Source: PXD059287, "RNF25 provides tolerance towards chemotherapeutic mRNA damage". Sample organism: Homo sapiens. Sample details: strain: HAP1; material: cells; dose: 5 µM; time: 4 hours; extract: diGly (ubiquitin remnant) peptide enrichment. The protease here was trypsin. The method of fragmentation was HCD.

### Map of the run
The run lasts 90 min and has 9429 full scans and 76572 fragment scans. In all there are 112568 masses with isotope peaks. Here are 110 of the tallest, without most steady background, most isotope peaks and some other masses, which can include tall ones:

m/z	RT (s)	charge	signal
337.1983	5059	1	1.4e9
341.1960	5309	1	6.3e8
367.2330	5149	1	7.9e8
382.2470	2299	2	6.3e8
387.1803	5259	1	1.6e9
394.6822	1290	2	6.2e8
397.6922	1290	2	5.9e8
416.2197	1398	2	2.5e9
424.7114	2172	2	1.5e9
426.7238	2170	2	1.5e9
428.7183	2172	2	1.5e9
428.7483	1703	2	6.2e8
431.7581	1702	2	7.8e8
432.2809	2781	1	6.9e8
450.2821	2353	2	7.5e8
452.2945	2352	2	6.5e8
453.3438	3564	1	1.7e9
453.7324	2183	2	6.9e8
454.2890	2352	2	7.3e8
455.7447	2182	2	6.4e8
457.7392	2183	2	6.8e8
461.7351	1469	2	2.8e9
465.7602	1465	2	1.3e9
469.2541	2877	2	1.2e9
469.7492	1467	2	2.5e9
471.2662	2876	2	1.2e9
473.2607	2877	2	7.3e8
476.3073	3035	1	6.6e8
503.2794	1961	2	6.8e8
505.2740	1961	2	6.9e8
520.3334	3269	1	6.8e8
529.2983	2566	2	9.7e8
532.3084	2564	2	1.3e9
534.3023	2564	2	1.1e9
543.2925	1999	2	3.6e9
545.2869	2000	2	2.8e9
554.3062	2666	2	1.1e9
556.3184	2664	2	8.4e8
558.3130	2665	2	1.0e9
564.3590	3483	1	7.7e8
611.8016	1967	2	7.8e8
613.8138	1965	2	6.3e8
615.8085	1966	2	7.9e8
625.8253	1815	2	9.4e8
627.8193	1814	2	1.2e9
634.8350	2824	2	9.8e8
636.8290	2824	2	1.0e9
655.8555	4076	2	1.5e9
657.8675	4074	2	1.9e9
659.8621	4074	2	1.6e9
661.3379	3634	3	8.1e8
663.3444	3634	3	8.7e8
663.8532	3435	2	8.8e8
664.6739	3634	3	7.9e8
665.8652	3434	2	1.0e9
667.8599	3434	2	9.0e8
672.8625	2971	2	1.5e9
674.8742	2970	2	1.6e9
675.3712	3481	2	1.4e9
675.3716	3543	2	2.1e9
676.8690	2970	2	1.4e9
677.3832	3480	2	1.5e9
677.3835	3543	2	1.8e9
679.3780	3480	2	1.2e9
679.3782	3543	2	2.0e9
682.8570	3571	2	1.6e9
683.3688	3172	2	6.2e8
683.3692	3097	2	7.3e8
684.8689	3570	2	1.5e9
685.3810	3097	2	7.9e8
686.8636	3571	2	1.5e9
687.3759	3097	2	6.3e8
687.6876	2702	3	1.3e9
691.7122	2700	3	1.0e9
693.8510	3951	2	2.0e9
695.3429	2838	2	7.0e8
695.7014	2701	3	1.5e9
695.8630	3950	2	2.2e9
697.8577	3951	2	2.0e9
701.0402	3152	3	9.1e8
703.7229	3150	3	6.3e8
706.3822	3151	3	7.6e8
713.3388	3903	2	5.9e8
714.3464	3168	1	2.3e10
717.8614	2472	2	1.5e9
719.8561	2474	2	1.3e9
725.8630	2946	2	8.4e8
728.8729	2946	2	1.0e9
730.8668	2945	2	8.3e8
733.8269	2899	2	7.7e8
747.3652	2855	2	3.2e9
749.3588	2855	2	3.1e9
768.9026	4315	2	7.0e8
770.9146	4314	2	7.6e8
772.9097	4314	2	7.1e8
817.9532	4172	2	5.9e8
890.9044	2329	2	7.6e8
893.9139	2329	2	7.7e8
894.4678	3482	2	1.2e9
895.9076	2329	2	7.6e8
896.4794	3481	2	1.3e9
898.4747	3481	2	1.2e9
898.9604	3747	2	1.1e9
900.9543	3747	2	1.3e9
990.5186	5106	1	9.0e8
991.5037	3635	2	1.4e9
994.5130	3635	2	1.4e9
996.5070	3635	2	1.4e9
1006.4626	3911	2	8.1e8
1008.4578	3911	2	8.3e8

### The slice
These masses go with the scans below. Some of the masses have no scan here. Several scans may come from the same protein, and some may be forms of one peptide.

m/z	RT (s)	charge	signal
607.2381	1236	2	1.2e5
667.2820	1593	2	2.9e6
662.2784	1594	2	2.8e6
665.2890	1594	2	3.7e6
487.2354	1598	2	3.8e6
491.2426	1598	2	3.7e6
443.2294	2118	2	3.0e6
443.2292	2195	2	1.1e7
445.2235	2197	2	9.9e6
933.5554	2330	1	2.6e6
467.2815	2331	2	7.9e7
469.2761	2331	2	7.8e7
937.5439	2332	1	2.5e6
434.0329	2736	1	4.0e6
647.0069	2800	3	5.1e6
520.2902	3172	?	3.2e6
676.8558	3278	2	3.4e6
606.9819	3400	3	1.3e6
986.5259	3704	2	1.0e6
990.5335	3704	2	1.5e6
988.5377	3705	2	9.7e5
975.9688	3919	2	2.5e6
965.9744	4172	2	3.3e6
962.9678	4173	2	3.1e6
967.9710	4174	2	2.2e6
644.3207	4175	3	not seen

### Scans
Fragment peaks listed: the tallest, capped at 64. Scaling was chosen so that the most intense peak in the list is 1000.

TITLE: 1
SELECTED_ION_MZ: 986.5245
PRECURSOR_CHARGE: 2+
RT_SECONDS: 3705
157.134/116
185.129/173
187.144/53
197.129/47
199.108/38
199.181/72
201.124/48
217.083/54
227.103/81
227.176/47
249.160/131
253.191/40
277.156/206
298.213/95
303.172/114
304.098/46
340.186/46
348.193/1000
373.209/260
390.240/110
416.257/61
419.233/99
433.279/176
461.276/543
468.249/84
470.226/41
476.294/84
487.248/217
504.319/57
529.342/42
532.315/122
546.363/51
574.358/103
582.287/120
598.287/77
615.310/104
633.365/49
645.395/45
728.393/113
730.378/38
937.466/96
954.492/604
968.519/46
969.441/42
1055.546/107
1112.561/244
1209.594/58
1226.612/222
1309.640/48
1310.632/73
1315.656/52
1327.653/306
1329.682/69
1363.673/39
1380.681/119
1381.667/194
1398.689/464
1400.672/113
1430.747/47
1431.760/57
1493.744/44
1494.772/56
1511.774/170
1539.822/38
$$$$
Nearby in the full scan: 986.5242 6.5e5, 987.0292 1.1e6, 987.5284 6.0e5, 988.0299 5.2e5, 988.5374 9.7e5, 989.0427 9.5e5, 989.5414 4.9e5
Explained peaks:
m/z 157.134: a2
m/z 185.129: b2
m/z 199.108: int(TP)
m/z 199.181: int(LI-28)
m/z 227.103: int(PE)
m/z 227.176: int(LI)
m/z 249.160: int(LY-28)
m/z 277.156: int(LY)
m/z 298.213: int(LIA)
m/z 340.186: int(PEL)
m/z 348.193: b3
m/z 373.209: y3
m/z 390.240: int(LYL)
m/z 433.279: a4
m/z 461.276: b4
m/z 468.249: int(PELQ)
m/z 470.226: y4-17
m/z 487.248: y4
m/z 546.363: a5
m/z 574.358: b5
m/z 582.287: int(PELQN)
m/z 598.287: y5-17
m/z 615.310: y5
m/z 645.395: b6
m/z 728.393: y6
m/z 937.466: y8-17
m/z 954.492: y8
m/z 1055.546: y9
m/z 1112.561: y10
m/z 1226.612: y11
m/z 1309.640: y12-18
m/z 1310.632: y12-17
m/z 1327.653: y12
m/z 1380.681: y13-18
m/z 1381.667: y13-17
m/z 1398.689: y13
m/z 1511.774: y14
Shortlist: {"ALYLIATNGTPELQNPEK": "very high"}
Protein: Serine/threonine-protein kinase PAK 2 (PAK2, Q13177) (or a close relative)

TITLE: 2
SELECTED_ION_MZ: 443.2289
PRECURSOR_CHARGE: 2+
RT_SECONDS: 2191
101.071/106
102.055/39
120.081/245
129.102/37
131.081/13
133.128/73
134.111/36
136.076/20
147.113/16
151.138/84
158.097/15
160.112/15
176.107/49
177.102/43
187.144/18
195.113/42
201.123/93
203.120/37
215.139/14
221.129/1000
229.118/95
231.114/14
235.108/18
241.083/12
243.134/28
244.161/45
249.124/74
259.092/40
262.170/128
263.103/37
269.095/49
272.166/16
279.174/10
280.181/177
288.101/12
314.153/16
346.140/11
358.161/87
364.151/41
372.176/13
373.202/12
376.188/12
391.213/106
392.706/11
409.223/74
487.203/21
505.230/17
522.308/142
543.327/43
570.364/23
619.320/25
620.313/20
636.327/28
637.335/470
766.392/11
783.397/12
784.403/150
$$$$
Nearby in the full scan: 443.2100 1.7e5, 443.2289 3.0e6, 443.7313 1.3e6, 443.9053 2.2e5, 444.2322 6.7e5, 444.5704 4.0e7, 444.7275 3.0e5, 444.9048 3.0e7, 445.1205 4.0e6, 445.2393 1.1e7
Explained peaks:
m/z 102.055: imm E
m/z 120.081: imm F
m/z 133.128: y1-18
m/z 134.111: y1-17
m/z 151.138: y1
m/z 201.123: int(DL-28)
m/z 215.139: int(LE-28)
m/z 221.129: a2
m/z 229.118: int(DL)
m/z 231.114: b2-18
m/z 235.108: int(FD-28)
m/z 241.083: int(EE-18)
m/z 243.134: int(LE)
m/z 249.124: b2
m/z 259.092: int(EE)
m/z 262.170: y2-18
m/z 263.103: int(FD)
m/z 280.181: y2
m/z 346.140: b3-18
m/z 358.161: int(DLE)
m/z 364.151: b3
m/z 372.176: int(LEE)
m/z 376.188: int(FDL)
m/z 391.213: y3-18
m/z 392.706: y6^2
m/z 409.223: y3
m/z 487.203: int(DLEE)
m/z 505.230: int(FDLE)
m/z 522.308: y4
m/z 619.320: y5-18
m/z 620.313: y5-17
m/z 637.335: y5
m/z 766.392: y6-18
m/z 784.403: y6
Shortlist: {"TFDLEEK(+4.03)": "moderate", "TFDIEEK(+4.03)": "very low"}
Protein: Lysine-specific demethylase 2A (KDM2A, Q9Y2K7) (or a close relative)

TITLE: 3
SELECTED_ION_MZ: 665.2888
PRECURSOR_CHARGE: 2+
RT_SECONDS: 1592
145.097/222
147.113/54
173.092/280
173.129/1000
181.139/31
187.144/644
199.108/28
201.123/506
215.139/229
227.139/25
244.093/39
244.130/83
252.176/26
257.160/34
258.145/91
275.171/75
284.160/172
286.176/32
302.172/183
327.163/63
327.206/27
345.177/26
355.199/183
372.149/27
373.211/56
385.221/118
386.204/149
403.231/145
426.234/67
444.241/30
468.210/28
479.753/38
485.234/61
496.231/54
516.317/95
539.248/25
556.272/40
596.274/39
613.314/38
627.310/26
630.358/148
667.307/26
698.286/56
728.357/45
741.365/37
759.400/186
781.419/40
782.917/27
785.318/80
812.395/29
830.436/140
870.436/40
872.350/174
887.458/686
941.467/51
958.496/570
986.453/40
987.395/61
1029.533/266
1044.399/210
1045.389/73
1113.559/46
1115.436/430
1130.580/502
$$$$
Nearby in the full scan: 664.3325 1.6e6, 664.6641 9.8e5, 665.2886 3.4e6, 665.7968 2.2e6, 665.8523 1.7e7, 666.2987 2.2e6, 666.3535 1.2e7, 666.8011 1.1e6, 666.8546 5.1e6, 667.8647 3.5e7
Explained peaks:
m/z 181.139: y1
m/z 187.144: a2
m/z 215.139: b2
m/z 244.093: int(AGD)
m/z 286.176: b3
m/z 496.231: y3
m/z 698.286: y5
m/z 785.318: y6
m/z 872.350: y7
m/z 1044.399: y9
m/z 1115.436: y10
Shortlist: {"TLAGDSSSDC[+125.0477]SR[+6.0201]": "high"}
Protein: Lysine-specific demethylase 2A (KDM2A, Q9Y2K7)

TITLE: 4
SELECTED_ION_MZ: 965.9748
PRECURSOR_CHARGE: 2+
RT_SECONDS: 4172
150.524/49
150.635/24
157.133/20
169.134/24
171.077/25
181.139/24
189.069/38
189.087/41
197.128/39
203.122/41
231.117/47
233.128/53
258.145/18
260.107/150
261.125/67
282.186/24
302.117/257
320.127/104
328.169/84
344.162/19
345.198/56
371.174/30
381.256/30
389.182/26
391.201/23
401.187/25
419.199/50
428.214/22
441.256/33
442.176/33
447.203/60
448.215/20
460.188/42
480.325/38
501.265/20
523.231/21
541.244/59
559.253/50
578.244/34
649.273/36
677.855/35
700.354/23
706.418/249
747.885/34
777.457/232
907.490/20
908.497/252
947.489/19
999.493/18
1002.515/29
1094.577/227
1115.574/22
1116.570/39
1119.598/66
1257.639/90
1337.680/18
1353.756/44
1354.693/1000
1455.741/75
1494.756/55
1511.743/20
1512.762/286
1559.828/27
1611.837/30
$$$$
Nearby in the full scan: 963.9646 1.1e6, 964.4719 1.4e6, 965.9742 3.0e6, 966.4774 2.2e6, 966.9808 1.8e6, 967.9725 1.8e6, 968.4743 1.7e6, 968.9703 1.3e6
Explained peaks:
m/z 171.077: b2-18
m/z 181.139: y1
m/z 189.087: b2
m/z 203.122: int(MV-28)
m/z 231.117: int(MV)
m/z 233.128: int(PY-28)
m/z 258.145: int(VGT)
m/z 261.125: int(PY)
m/z 282.186: y2
m/z 302.117: b3-18
m/z 320.127: b3
m/z 381.256: y3
m/z 391.201: a4
m/z 401.187: b4-18
m/z 419.199: b4
m/z 447.203: int(PYW)
m/z 480.325: y4
m/z 559.253: b6-18
m/z 578.244: int(PYWM)
m/z 677.855: y11^2
m/z 706.418: y6
m/z 747.885: y13-18^2
m/z 777.457: y7
m/z 908.497: y8
m/z 1094.577: y9
m/z 1257.639: y10
m/z 1354.693: y11
m/z 1455.741: y12
m/z 1494.756: y13-18
m/z 1512.762: y13
m/z 1611.837: y14
Shortlist: {"STMVGTPYWMAPEVVTR(+6.02)": "very high"}
Protein: Serine/threonine-protein kinase PAK 2 (PAK2, Q13177) (or a close relative)

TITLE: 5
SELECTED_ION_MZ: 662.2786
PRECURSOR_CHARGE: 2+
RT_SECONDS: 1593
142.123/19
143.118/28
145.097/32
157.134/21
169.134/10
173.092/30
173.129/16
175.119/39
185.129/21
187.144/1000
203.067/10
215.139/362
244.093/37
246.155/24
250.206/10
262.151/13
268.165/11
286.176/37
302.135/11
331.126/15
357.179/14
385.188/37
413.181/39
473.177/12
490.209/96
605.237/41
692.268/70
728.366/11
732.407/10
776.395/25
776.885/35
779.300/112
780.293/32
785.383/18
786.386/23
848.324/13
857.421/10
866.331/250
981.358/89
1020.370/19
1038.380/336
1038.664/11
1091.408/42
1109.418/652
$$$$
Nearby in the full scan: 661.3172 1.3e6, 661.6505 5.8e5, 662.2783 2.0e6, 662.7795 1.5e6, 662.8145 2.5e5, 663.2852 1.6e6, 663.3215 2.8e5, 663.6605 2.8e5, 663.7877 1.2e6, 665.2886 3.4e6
Compared with scan 3, the neutral mass is about 6.02 Da lighter. The peaks in common include that scan's b2 and b3. Moved by the same mass: scan 3's y1 to 175.119, y3 to 490.209, y5 to 692.268, y6 to 779.300, y7 to 866.331.
Explained peaks:
m/z 157.134: int(LA-28)
m/z 175.119: y1
m/z 185.129: int(LA)
m/z 187.144: a2
m/z 203.067: int(DS)
m/z 215.139: b2
m/z 244.093: int(AGD)
m/z 262.151: y2
m/z 268.165: b3-18
m/z 286.176: b3
m/z 331.126: int(AGDS)
m/z 357.179: int(LAGD)
m/z 473.177: y3-17
m/z 490.209: y3
m/z 605.237: y4
m/z 692.268: y5
m/z 779.300: y6
m/z 848.324: y7-18
m/z 866.331: y7
m/z 981.358: y8
m/z 1020.370: y9-18
m/z 1038.380: y9
m/z 1091.408: y10-18
m/z 1109.418: y10
Shortlist: {"TLAGDSSSDC[+125.0477]SR": "high"}
Protein: Lysine-specific demethylase 2A (KDM2A, Q9Y2K7)

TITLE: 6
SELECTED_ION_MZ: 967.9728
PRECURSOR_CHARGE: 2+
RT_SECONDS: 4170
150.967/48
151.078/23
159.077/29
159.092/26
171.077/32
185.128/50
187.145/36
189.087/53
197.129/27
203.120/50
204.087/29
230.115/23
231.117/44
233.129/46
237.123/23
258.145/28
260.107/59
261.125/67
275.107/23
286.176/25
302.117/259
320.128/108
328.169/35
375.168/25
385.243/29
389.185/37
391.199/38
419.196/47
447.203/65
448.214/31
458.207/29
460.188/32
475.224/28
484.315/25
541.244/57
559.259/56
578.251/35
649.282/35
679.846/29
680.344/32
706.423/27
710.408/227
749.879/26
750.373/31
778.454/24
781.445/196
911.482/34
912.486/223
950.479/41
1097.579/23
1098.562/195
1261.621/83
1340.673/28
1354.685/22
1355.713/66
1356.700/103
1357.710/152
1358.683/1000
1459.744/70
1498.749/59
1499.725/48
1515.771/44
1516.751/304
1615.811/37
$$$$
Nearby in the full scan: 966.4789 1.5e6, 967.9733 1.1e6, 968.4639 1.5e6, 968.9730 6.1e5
Compared with scan 4, the neutral mass is about 4.00 Da heavier. The peaks in common include scan 4's b2, b3 and b4. Shifted by that mass: scan 4's y2 to 286.176, y3 to 385.243, y4 to 484.315, y6 to 710.408, y7 to 781.445.
Explained peaks:
m/z 159.077: int(GT)
m/z 159.092: imm W
m/z 171.077: b2-18
m/z 185.128: y1
m/z 189.087: b2
m/z 203.120: int(MV-28)
m/z 231.117: int(MV)
m/z 233.129: int(PY-28)
m/z 258.145: int(VGT)
m/z 261.125: int(PY)
m/z 286.176: y2
m/z 302.117: b3-18
m/z 320.128: b3
m/z 385.243: y3
m/z 389.185: int(TMVG)
m/z 391.199: a4
m/z 419.196: b4
m/z 447.203: int(PYW)
m/z 458.207: b5-18
m/z 484.315: y4
m/z 559.259: b6-18
m/z 649.282: int(PYWMA)
m/z 679.846: y11^2
m/z 680.344: y11^2+i
m/z 710.408: y6
m/z 749.879: y13-18^2
m/z 750.373: y13-17^2
m/z 781.445: y7
m/z 912.486: y8
m/z 1098.562: y9
m/z 1261.621: y10
m/z 1340.673: y11-18
m/z 1358.683: y11
m/z 1498.749: y13-18
m/z 1499.725: y13-17
m/z 1516.751: y13
m/z 1615.811: y14
Shortlist: {"STMVGTPYWMAPEVVTR(+10.01)": "very high"}
Protein: Serine/threonine-protein kinase PAK 2 (PAK2, Q13177) (or a close relative)

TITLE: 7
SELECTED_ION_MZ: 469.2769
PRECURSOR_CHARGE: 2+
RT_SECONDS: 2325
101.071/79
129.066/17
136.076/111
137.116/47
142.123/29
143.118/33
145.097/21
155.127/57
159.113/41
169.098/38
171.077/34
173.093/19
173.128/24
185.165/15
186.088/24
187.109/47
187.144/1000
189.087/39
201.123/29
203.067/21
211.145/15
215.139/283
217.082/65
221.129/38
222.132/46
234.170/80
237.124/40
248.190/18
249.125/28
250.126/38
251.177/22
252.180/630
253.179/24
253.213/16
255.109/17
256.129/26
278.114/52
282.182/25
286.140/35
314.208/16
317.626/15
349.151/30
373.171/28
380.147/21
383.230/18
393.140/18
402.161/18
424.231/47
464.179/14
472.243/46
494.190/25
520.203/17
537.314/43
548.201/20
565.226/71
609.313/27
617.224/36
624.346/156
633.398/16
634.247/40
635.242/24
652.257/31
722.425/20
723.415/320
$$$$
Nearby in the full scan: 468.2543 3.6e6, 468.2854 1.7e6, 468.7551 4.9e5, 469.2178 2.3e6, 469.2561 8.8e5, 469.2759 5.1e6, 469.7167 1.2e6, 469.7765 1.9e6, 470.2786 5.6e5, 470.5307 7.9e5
Explained peaks:
m/z 137.116: y1-18
m/z 155.127: y1
m/z 159.113: int(VS-28)
m/z 169.098: int(VS-18)
m/z 173.128: int(SI-28)
m/z 187.109: int(VS)
m/z 187.144: a2
m/z 201.123: int(SI)
m/z 215.139: b2
m/z 234.170: y2-18
m/z 252.180: y2
m/z 286.140: int(IGD)
m/z 314.208: b3
m/z 373.171: int(SIGD)
m/z 383.230: b4-18
m/z 424.231: y4
m/z 537.314: y5
m/z 624.346: y6
m/z 723.415: y7
Shortlist: {"TIVSIGDPK(+8.01)": "very high"}
Protein: Serine/threonine-protein kinase PAK 2 (PAK2, Q13177)

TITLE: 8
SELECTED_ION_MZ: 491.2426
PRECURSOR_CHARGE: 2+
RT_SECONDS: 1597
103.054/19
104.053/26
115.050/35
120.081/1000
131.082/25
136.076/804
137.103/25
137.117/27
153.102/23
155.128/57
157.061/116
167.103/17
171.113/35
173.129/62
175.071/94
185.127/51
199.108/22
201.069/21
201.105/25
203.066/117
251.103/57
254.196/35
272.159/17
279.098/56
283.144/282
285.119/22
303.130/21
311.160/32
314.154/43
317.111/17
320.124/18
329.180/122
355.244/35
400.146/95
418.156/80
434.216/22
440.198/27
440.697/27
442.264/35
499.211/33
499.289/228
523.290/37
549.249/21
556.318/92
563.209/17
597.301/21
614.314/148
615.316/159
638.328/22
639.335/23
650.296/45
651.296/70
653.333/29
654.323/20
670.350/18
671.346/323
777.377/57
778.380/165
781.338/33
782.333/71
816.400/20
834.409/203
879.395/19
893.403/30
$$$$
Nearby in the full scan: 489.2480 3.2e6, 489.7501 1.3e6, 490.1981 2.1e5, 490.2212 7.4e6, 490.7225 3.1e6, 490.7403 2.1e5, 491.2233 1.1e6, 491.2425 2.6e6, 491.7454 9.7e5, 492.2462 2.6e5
Explained peaks:
m/z 120.081: imm F
m/z 136.076: imm Y
m/z 137.117: y1-18
m/z 155.128: y1
m/z 175.071: int(DS-28)
m/z 203.066: int(DS)
m/z 251.103: int(YD-28)
m/z 254.196: y2
m/z 279.098: int(YD)
m/z 283.144: a2
m/z 285.119: int(SNT-18)
m/z 303.130: int(SNT)
m/z 317.111: int(DSN)
m/z 355.244: y3
m/z 418.156: int(DSNT)
m/z 556.318: y5
m/z 653.333: y6-18
m/z 654.323: y6-17
m/z 671.346: y6
m/z 816.400: y7-18
m/z 834.409: y7
Shortlist: {"FYDSNTVK(+8.01)": "very high"}
Protein: Serine/threonine-protein kinase PAK 2 (PAK2, Q13177)

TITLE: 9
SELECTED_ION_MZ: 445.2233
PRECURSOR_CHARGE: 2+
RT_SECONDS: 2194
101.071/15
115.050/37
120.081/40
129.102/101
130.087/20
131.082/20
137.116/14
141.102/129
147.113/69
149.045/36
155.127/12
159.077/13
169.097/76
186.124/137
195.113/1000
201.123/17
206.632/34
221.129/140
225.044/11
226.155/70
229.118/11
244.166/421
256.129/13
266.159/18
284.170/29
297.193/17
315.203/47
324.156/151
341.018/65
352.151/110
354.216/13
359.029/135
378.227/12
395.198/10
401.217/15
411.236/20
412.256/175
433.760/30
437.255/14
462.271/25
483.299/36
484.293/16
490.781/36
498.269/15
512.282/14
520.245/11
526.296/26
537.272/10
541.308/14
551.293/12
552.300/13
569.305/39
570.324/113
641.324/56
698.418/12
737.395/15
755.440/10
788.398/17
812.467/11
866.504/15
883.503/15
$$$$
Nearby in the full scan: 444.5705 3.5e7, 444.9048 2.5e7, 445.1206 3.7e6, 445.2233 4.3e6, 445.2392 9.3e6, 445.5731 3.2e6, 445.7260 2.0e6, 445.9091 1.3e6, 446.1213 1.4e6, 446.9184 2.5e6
Explained peaks:
m/z 120.081: imm F
m/z 137.116: y1-18
m/z 155.127: y1
m/z 221.129: a2
m/z 266.159: y2-18
m/z 284.170: y2
m/z 395.198: y3-18
m/z 526.296: y4
m/z 641.324: y5
m/z 788.398: y6
Shortlist: {"TFDLEEK(+8.01)": "moderate", "TFDIEEK(+8.01)": "very low"}
Protein: Lysine-specific demethylase 2A (KDM2A, Q9Y2K7) (or a close relative)

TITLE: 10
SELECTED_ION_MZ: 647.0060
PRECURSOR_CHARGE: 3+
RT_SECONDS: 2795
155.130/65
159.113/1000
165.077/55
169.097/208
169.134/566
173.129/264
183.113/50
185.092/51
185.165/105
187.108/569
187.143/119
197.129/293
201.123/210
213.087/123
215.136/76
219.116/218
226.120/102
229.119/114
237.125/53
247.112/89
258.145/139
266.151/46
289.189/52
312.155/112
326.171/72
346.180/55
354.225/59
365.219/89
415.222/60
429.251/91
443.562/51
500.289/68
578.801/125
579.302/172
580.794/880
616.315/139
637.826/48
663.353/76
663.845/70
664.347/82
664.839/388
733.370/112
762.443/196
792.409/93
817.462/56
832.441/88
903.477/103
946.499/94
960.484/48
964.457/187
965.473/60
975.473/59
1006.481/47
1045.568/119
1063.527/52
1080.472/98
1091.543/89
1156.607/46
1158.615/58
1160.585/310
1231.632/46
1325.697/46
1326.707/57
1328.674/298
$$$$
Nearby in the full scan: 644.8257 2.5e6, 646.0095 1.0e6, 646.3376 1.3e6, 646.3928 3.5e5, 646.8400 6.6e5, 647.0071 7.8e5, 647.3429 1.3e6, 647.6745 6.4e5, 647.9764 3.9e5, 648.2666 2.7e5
Explained peaks:
m/z 159.113: a2
m/z 169.097: b2-18
m/z 169.134: int(PV-28)
m/z 185.092: int(DP-28)
m/z 187.108: b2
m/z 197.129: int(PV)
m/z 201.123: int(ID-28)
m/z 213.087: int(DP)
m/z 226.120: y5-18^2
m/z 229.119: int(ID)
m/z 266.151: int(PAP)
m/z 312.155: int(DPV)
m/z 326.171: int(IDP)
m/z 354.225: y4
m/z 365.219: int(PVPA)
m/z 415.222: b4
m/z 580.794: y12^2
m/z 616.315: y13^2
m/z 664.839: y14^2
m/z 792.409: y8
m/z 964.457: y10
m/z 1063.527: y11
m/z 1160.585: y12
m/z 1231.632: y13
m/z 1328.674: y14
Shortlist: {"SVIDPVPAPVGDSHVDGAAK(+8.01)": "high"}
Protein: Serine/threonine-protein kinase PAK 2 (PAK2, Q13177)

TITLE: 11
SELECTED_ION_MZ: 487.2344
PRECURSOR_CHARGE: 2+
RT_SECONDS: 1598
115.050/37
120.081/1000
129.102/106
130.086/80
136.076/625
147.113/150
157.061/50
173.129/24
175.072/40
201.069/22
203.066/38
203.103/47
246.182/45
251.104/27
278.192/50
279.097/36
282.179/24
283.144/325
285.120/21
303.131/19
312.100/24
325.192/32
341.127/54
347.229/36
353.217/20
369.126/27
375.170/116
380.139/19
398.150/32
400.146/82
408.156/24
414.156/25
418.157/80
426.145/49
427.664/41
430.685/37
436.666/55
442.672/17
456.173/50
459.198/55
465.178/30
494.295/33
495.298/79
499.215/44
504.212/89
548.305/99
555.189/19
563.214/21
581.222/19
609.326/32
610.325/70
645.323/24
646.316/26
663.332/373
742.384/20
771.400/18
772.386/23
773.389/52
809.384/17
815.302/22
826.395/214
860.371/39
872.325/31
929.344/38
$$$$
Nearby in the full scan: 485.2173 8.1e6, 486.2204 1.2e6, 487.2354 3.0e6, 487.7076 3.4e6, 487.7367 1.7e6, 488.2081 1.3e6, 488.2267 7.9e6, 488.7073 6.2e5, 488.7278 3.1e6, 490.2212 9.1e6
Against scan 8, this peptide measures about 8.02 Da lighter. Moved by the same mass: that scan's y1 to 147.113, y2 to 246.182, y3 to 347.229, y5 to 548.305, y6 to 663.332.
Explained peaks:
m/z 120.081: imm F
m/z 129.102: y1-18
m/z 130.086: y1-17
m/z 136.076: imm Y
m/z 147.113: y1
m/z 175.072: int(DS-28)
m/z 203.066: int(DS)
m/z 246.182: y2
m/z 251.104: int(YD-28)
m/z 279.097: int(YD)
m/z 283.144: a2
m/z 285.120: int(SNT-18)
m/z 303.131: int(SNT)
m/z 347.229: y3
m/z 408.156: b3-18
m/z 418.157: int(DSNT)
m/z 548.305: y5
m/z 645.323: y6-18
m/z 663.332: y6
m/z 826.395: y7
Shortlist: {"FYDSNTVK": "very high"}
Protein: Serine/threonine-protein kinase PAK 2 (PAK2, Q13177)

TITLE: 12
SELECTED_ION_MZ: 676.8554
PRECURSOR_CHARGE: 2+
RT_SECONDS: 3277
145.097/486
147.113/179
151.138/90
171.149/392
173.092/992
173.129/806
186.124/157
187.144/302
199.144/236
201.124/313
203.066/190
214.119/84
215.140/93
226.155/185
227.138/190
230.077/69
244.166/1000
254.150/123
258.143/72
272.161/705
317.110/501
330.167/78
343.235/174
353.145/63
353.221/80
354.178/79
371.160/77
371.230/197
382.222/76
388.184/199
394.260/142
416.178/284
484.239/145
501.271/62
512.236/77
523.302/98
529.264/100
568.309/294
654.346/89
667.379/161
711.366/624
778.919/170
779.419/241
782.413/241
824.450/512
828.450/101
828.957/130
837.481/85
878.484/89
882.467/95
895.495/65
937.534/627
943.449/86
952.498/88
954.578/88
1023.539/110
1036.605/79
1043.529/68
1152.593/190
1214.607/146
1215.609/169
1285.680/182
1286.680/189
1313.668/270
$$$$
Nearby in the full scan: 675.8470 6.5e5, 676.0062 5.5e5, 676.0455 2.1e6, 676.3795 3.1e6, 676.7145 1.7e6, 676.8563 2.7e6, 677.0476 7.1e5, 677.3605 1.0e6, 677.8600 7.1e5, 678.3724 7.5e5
Explained peaks:
m/z 151.138: y1
m/z 203.066: b2
m/z 317.110: b3
m/z 388.184: a4
m/z 394.260: y4
m/z 416.178: b4
m/z 501.271: a5
m/z 512.236: b5-17
m/z 523.302: y5
m/z 529.264: b5
m/z 654.346: y6
m/z 711.366: y7
m/z 824.450: y8
m/z 937.534: y9
m/z 1036.605: y10
Shortlist: {"SDNVLLGMEGSVK(+4.03)": "very high"}
Protein: Serine/threonine-protein kinase PAK 2 (PAK2, Q13177)

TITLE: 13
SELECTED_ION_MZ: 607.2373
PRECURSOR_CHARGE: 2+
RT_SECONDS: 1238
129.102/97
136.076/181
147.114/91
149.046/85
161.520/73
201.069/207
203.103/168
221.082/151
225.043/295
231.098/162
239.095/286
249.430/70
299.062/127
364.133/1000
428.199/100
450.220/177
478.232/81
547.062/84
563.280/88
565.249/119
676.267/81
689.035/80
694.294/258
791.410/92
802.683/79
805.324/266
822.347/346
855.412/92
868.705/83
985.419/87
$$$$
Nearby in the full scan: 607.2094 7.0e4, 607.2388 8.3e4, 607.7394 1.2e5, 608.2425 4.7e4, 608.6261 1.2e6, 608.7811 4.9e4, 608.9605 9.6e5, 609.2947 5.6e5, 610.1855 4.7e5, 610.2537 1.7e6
Explained peaks:
m/z 129.102: y1-18
m/z 136.076: imm Y
m/z 147.114: y1
m/z 201.069: a1
m/z 364.133: a2
m/z 450.220: y4
m/z 565.249: y5
m/z 694.294: y6
m/z 805.324: y7-17
m/z 822.347: y7
m/z 985.419: y8
Shortlist: {"C[+125.0477]YQEDSSEK": "high"}
Protein: Lysine-specific demethylase 2A (KDM2A, Q9Y2K7)

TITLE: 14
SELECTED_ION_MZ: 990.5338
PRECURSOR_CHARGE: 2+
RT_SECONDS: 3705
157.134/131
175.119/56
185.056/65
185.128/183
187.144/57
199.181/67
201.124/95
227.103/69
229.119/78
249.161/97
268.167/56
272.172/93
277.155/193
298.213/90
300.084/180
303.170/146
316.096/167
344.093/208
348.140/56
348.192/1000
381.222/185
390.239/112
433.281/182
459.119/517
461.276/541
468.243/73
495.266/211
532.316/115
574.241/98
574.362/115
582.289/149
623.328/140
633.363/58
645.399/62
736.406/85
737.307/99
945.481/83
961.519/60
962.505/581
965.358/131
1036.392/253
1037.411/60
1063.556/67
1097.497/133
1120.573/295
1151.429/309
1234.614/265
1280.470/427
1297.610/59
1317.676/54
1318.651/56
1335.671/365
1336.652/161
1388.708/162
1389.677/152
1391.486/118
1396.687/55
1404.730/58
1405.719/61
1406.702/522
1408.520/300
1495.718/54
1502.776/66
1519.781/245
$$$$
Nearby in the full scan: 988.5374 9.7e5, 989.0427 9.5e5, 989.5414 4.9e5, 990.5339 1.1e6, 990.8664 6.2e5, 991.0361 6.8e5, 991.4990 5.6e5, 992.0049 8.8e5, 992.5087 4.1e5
Compared with scan 1, the neutral mass is about 8.02 Da heavier. The peaks in common include that scan's b2, b3, b4, b5 and b6. Moved by the same mass: scan 1's y3 to 381.222, y4 to 495.266, y5 to 623.328, y6 to 736.406, y8 to 962.505.
Explained peaks:
m/z 157.134: a2
m/z 185.128: b2
m/z 227.103: int(PE)
m/z 249.161: int(LY-28)
m/z 277.155: int(LY)
m/z 298.213: int(LIA)
m/z 348.192: b3
m/z 381.222: y3
m/z 390.239: int(LYL)
m/z 433.281: a4
m/z 461.276: b4
m/z 468.243: int(PELQ)
m/z 495.266: y4
m/z 574.362: b5
m/z 582.289: int(PELQN)
m/z 623.328: y5
m/z 645.399: b6
m/z 736.406: y6
m/z 945.481: y8-17
m/z 962.505: y8
m/z 1063.556: y9
m/z 1120.573: y10
m/z 1234.614: y11
m/z 1318.651: y12-17
m/z 1335.671: y12
m/z 1388.708: y13-18
m/z 1389.677: y13-17
m/z 1406.702: y13
m/z 1502.776: y14-17
m/z 1519.781: y14
Shortlist: {"ALYLIATNGTPELQNPEK(+8.01)": "very high"}
Protein: Serine/threonine-protein kinase PAK 2 (PAK2, Q13177) (or a close relative)

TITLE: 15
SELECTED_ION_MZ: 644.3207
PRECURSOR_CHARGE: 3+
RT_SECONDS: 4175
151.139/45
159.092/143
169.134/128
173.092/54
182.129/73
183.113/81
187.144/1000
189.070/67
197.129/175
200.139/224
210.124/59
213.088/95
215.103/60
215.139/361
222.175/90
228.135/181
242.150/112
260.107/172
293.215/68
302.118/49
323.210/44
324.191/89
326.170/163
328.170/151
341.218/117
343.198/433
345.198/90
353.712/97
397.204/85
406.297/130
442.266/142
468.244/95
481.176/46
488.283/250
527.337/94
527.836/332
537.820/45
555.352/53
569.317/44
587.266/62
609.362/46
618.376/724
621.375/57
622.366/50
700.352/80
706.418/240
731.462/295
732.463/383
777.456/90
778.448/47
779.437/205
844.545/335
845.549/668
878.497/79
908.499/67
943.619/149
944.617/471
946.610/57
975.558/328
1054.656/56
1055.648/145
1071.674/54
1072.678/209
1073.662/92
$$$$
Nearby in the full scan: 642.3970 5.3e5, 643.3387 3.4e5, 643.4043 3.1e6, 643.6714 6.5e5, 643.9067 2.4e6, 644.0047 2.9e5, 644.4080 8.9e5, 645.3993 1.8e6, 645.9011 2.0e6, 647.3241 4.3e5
Same neutral mass as scan 4, in a different charge state and at about the same time. Shared peaks include that scan's y6, y7 and y8.
Explained peaks:
m/z 159.092: imm W
m/z 302.118: b3-18
m/z 345.198: y6-17^2
m/z 353.712: y6^2
m/z 609.362: y5
m/z 706.418: y6
m/z 777.456: y7
m/z 908.499: y8
Shortlist: {"STMVGTPYWMAPEVVTR(+6.02)": "low"}
Protein: Serine/threonine-protein kinase PAK 2 (PAK2, Q13177) (or a close relative), if the peptide is right

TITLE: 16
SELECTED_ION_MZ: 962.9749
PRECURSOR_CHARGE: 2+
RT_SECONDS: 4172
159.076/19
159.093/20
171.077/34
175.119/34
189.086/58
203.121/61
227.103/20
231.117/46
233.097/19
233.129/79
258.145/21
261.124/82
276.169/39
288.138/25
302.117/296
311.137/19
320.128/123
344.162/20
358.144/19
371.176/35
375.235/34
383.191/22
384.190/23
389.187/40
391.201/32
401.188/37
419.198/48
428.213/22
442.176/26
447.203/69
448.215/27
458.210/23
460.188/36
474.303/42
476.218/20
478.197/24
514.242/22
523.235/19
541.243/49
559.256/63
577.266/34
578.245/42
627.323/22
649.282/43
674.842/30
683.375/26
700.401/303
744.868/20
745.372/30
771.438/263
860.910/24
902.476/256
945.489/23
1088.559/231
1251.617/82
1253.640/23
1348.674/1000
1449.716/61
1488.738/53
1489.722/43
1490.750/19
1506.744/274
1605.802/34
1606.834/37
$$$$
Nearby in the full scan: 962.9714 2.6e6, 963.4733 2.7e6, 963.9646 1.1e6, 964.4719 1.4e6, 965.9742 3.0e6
Compared with scan 4, the neutral mass is about 6.00 Da lighter. The peaks in common include scan 4's b2, b3 and b4. Shifted by that mass, divided by the ion's charge: that scan's y8 to 902.476, y9 to 1088.559, y10 to 1251.617, y11 to 1348.674, y11^2 to 674.842.
Explained peaks:
m/z 159.076: int(GT)
m/z 159.093: imm W
m/z 171.077: b2-18
m/z 175.119: y1
m/z 189.086: b2
m/z 203.121: int(MV-28)
m/z 227.103: int(PE)
m/z 231.117: int(MV)
m/z 233.097: int(TM)
m/z 233.129: int(PY-28)
m/z 258.145: int(VGT)
m/z 261.124: int(PY)
m/z 276.169: y2
m/z 288.138: int(MVG)
m/z 302.117: b3-18
m/z 320.128: b3
m/z 375.235: y3
m/z 389.187: int(TMVG)
m/z 391.201: a4
m/z 401.188: b4-18
m/z 419.198: b4
m/z 447.203: int(PYW)
m/z 458.210: b5-18
m/z 474.303: y4
m/z 476.218: b5
m/z 559.256: b6-18
m/z 577.266: b6
m/z 578.245: int(PYWM)
m/z 649.282: int(PYWMA)
m/z 674.842: y11^2
m/z 683.375: y6-17
m/z 700.401: y6
m/z 744.868: y13-18^2
m/z 745.372: y13-18^2+i
m/z 771.438: y7
m/z 902.476: y8
m/z 1088.559: y9
m/z 1251.617: y10
m/z 1348.674: y11
m/z 1449.716: y12
m/z 1488.738: y13-18
m/z 1489.722: y13-17
m/z 1506.744: y13
m/z 1605.802: y14
Shortlist: {"STMVGTPYWMAPEVVTR": "very high"}
Protein: Serine/threonine-protein kinase PAK 2 (PAK2, Q13177) (or a close relative)

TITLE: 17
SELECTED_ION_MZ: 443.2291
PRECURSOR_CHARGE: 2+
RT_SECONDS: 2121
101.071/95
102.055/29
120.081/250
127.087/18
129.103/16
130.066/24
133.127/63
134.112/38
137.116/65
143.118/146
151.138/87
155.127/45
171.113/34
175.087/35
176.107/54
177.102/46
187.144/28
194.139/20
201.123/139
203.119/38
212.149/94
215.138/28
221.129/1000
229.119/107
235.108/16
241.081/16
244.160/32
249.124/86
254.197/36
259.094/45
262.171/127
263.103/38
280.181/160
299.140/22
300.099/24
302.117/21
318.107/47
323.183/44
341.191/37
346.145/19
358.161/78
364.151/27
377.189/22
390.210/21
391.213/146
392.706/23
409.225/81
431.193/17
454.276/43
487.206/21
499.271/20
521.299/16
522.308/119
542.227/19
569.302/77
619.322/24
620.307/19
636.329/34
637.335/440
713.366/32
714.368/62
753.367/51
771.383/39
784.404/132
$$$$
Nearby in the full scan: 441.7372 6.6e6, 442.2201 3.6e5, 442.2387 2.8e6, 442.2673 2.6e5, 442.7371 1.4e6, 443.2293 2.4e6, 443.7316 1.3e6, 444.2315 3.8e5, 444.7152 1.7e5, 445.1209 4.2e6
Explained peaks:
m/z 102.055: imm E
m/z 120.081: imm F
m/z 133.127: y1-18
m/z 134.112: y1-17
m/z 151.138: y1
m/z 201.123: int(DL-28)
m/z 221.129: a2
m/z 229.119: int(DL)
m/z 235.108: int(FD-28)
m/z 241.081: int(EE-18)
m/z 249.124: b2
m/z 259.094: int(EE)
m/z 262.171: y2-18
m/z 263.103: int(FD)
m/z 280.181: y2
m/z 358.161: int(DLE)
m/z 364.151: b3
m/z 391.213: y3-18
m/z 392.706: y6^2
m/z 409.225: y3
m/z 487.206: int(DLEE)
m/z 522.308: y4
m/z 619.322: y5-18
m/z 620.307: y5-17
m/z 637.335: y5
m/z 784.404: y6
Shortlist: {"TFDLEEK(+4.03)": "moderate", "TFDIEEK(+4.03)": "very low"}
Protein: Lysine-specific demethylase 2A (KDM2A, Q9Y2K7) (or a close relative)

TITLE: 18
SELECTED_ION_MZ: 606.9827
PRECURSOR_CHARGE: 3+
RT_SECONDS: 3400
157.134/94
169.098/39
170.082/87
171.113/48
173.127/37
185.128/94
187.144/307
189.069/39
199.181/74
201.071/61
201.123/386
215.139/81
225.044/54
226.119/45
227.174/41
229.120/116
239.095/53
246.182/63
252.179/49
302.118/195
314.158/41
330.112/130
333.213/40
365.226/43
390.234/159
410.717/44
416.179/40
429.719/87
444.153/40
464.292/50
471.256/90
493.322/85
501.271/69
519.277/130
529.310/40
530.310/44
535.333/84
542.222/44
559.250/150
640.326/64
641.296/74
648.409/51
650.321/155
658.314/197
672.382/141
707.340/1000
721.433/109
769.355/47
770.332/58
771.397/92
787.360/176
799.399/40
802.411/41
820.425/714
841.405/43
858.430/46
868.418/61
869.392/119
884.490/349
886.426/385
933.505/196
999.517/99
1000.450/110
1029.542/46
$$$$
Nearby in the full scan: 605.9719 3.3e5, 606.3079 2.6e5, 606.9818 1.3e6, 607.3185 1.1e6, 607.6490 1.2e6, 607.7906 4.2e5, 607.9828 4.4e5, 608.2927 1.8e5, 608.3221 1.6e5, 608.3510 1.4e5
Explained peaks:
m/z 171.113: int(LG)
m/z 189.069: int(GM)
m/z 199.181: int(LL-28)
m/z 201.123: a2
m/z 227.174: int(LL)
m/z 229.120: b2
m/z 246.182: y2
m/z 333.213: y3
m/z 390.234: y4
m/z 410.717: y8^2
m/z 416.179: int(SDNV)
m/z 471.256: b3
m/z 501.271: y5-18
m/z 519.277: y5
m/z 559.250: int(K(+114.04)SDN)
m/z 650.321: y6
m/z 707.340: y7
m/z 769.355: b6-18
m/z 770.332: b6-17
m/z 787.360: b6
m/z 802.411: y8-18
m/z 820.425: y8
m/z 858.430: a7
m/z 868.418: b7-18
m/z 869.392: b7-17
m/z 886.426: b7
m/z 933.505: y9
m/z 999.517: b8
Shortlist: {"DIK(+114.04)SDNVLLGMEGSVK": "very high"}
Protein: Serine/threonine-protein kinase PAK 2 (PAK2, Q13177)

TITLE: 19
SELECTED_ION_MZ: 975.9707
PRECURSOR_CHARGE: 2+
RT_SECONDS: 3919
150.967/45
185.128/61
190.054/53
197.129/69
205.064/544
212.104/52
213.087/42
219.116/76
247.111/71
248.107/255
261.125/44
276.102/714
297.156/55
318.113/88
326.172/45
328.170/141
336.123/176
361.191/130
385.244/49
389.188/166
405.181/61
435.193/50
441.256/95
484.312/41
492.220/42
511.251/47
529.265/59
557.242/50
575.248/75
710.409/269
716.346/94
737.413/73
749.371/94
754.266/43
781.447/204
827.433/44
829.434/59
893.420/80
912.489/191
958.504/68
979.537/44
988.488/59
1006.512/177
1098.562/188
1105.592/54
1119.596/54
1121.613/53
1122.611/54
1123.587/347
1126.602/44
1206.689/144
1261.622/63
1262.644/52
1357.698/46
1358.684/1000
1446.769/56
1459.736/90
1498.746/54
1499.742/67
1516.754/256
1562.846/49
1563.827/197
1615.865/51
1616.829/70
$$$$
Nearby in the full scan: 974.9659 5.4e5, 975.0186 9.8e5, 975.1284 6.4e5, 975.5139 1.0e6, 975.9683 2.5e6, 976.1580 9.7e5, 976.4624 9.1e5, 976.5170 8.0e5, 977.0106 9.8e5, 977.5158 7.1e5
Compared with scan 6, this peptide measures about 16.00 Da heavier. The peaks in common include that scan's y4, y6, y7, y8, y9, y10, y11 and y13. Moved by the same mass: scan 6's b3 to 336.123, b4 to 435.193.
Explained peaks:
m/z 185.128: y1
m/z 318.113: b3-18
m/z 326.172: int(PEV)
m/z 336.123: b3
m/z 385.244: y3
m/z 405.181: int(TM(+15.99)VG)
m/z 435.193: b4
m/z 484.312: y4
m/z 492.220: b5
m/z 529.265: b6-64
m/z 575.248: b6-18
m/z 710.409: y6
m/z 781.447: y7
m/z 912.489: y8
m/z 1098.562: y9
m/z 1261.622: y10
m/z 1358.684: y11
m/z 1459.736: y12
m/z 1498.746: y13-18
m/z 1499.742: y13-17
m/z 1516.754: y13
Shortlist: {"STM(+15.99)VGTPYWMAPEVVTR(+10.01)": "very high"}
Protein: Serine/threonine-protein kinase PAK 2 (PAK2, Q13177) (or a close relative)

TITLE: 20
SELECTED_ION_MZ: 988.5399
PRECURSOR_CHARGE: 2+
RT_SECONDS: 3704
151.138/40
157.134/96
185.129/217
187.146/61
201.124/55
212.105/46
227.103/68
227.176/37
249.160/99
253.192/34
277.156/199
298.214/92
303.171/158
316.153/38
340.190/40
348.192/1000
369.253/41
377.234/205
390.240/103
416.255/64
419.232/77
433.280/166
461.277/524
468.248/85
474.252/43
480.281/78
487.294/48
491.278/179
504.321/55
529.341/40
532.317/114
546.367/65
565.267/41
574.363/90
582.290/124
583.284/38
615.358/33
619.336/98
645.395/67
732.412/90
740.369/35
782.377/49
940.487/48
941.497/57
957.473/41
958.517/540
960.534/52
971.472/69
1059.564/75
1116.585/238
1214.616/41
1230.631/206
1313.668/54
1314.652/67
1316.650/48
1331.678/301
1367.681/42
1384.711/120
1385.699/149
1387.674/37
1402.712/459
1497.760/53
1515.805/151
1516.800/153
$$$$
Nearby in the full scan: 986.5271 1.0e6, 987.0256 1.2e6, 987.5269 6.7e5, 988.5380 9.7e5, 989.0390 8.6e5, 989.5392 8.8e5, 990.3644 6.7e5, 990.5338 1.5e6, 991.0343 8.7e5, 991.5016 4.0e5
Against scan 1, this peptide measures about 4.03 Da heavier. Recurring here: that scan's b2, b3, b4, b5 and b6. Moved by the same mass: scan 1's y3 to 377.234, y4 to 491.278, y5 to 619.336, y8 to 958.517, y9 to 1059.564.
Explained peaks:
m/z 151.138: y1
m/z 157.134: a2
m/z 185.129: b2
m/z 212.105: int(NP)
m/z 227.103: int(PE)
m/z 227.176: int(LI)
m/z 249.160: int(LY-28)
m/z 277.156: int(LY)
m/z 298.214: int(LIA)
m/z 340.190: int(PEL)
m/z 348.192: b3
m/z 377.234: y3
m/z 390.240: int(LYL)
m/z 433.280: a4
m/z 461.277: b4
m/z 468.248: int(PELQ)
m/z 474.252: y4-17
m/z 491.278: y4
m/z 546.367: a5
m/z 574.363: b5
m/z 582.290: int(PELQN)
m/z 619.336: y5
m/z 645.395: b6
m/z 941.497: y8-17
m/z 958.517: y8
m/z 1059.564: y9
m/z 1116.585: y10
m/z 1230.631: y11
m/z 1313.668: y12-18
m/z 1314.652: y12-17
m/z 1331.678: y12
m/z 1384.711: y13-18
m/z 1385.699: y13-17
m/z 1402.712: y13
m/z 1515.805: y14
m/z 1516.800: y14+i
Shortlist: {"ALYLIATNGTPELQNPEK(+4.03)": "very high"}
Protein: Serine/threonine-protein kinase PAK 2 (PAK2, Q13177) (or a close relative)

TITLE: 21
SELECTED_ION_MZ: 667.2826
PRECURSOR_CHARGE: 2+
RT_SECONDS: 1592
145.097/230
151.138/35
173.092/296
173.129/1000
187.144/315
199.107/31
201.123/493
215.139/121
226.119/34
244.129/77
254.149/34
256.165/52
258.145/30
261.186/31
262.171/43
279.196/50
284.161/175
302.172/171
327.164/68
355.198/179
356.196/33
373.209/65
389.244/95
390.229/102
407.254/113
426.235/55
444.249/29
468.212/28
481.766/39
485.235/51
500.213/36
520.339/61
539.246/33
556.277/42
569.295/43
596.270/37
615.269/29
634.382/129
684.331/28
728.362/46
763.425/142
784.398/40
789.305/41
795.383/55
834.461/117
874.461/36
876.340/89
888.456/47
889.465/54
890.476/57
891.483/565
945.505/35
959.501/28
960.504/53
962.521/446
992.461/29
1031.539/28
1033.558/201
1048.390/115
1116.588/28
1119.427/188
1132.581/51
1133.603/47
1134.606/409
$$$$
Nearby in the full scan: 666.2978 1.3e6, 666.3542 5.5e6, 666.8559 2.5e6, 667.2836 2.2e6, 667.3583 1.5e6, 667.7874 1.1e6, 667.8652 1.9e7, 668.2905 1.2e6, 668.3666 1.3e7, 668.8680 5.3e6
Compared with scan 5, the neutral mass is about 10.01 Da heavier. Shared peaks include scan 5's b2. Moved by the same mass: that scan's y3 to 500.213, y6 to 789.305, y7 to 876.340, y9 to 1048.390, y10 to 1119.427.
Explained peaks:
m/z 187.144: a2
m/z 215.139: b2
m/z 254.149: y2-18
m/z 500.213: y3
m/z 789.305: y6
m/z 876.340: y7
m/z 1048.390: y9
m/z 1119.427: y10
Shortlist: {"TLAGDSSSDC[+125.0477]SR[+10.0083]": "low"}
Protein: Lysine-specific demethylase 2A (KDM2A, Q9Y2K7), if the peptide is right

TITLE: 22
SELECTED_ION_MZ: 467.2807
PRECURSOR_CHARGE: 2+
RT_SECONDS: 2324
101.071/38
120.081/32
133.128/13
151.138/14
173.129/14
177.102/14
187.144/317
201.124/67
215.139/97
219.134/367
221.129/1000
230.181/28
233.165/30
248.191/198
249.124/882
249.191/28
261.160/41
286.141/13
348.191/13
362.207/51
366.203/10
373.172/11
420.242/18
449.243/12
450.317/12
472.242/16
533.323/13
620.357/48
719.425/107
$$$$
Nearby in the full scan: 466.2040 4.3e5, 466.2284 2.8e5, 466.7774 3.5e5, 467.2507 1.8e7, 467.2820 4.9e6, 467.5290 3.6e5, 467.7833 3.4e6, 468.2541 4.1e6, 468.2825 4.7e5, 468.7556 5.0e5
Relative to scan 7, the neutral mass is about 3.99 Da lighter. Shared peaks include scan 7's b2. Moved by the same mass: that scan's y1 to 151.138, y2 to 248.191, y4 to 420.242, y5 to 533.323, y6 to 620.357.
Explained peaks:
m/z 133.128: y1-18
m/z 151.138: y1
m/z 187.144: a2
m/z 215.139: b2
m/z 230.181: y2-18
m/z 248.191: y2
m/z 286.141: int(IGD)
m/z 373.172: int(SIGD)
m/z 420.242: y4
m/z 533.323: y5
m/z 620.357: y6
m/z 719.425: y7
Shortlist: {"TIVSIGDPK(+4.03)": "very high"}
Protein: Serine/threonine-protein kinase PAK 2 (PAK2, Q13177)

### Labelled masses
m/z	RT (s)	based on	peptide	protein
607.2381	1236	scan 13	C[+125.0477]YQEDSSEK	KDM2A
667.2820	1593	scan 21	TLAGDSSSDC[+125.0477]SR[+10.0083] (uncertain)	KDM2A, if the peptide is right
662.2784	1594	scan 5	TLAGDSSSDC[+125.0477]SR	KDM2A
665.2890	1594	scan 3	TLAGDSSSDC[+125.0477]SR[+6.0201]	KDM2A
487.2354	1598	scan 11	FYDSNTVK	PAK2
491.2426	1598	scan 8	FYDSNTVK(+8.01)	PAK2
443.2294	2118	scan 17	TFDLEEK(+4.03) (I or L uncertain)	KDM2A (or a close relative)
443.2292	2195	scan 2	TFDLEEK(+4.03) (I or L uncertain)	KDM2A (or a close relative)
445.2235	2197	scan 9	TFDLEEK(+8.01) (I or L uncertain)	KDM2A (or a close relative)
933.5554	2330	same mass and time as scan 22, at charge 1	TIVSIGDPK(+4.03)	PAK2
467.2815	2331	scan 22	TIVSIGDPK(+4.03)	PAK2
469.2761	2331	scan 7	TIVSIGDPK(+8.01)	PAK2
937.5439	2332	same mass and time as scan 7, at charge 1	TIVSIGDPK(+8.01)	PAK2
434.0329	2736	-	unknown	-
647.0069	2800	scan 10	SVIDPVPAPVGDSHVDGAAK(+8.01)	PAK2
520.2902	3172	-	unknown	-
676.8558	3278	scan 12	SDNVLLGMEGSVK(+4.03)	PAK2
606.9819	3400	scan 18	DIK(+114.04)SDNVLLGMEGSVK	PAK2
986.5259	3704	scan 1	ALYLIATNGTPELQNPEK	PAK2 (or a close relative)
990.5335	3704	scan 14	ALYLIATNGTPELQNPEK(+8.01)	PAK2 (or a close relative)
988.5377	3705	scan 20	ALYLIATNGTPELQNPEK(+4.03)	PAK2 (or a close relative)
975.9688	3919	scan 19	STM(+15.99)VGTPYWMAPEVVTR(+10.01)	PAK2 (or a close relative)
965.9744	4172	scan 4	STMVGTPYWMAPEVVTR(+6.02)	PAK2 (or a close relative)
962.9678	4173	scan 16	STMVGTPYWMAPEVVTR	PAK2 (or a close relative)
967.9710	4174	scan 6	STMVGTPYWMAPEVVTR(+10.01)	PAK2 (or a close relative)
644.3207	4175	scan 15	STMVGTPYWMAPEVVTR(+6.02) (uncertain)	PAK2 (or a close relative), if the peptide is right

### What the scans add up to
- Scans 1, 4, 6, 7, 8, 10, 11, 12, 14, 16, 18, 19, 20 and 22: 7 peptides of Serine/threonine-protein kinase PAK 2 (PAK2, Q13177). These scans cover residues 129-136, 197-216, 238-246, 368-383, 401-417 and 451-468 of its 524 residues. 2 of the peptides could also come from a close relative. Scan 15 may belong here too.
- Scans 2, 3, 5, 9, 13 and 17: 3 peptides of Lysine-specific demethylase 2A (KDM2A, Q9Y2K7). These scans cover residues 37-43, 420-431 and 675-683 of its 1162 residues. 1 of the peptides could also come from a close relative. Scan 21 may belong here too.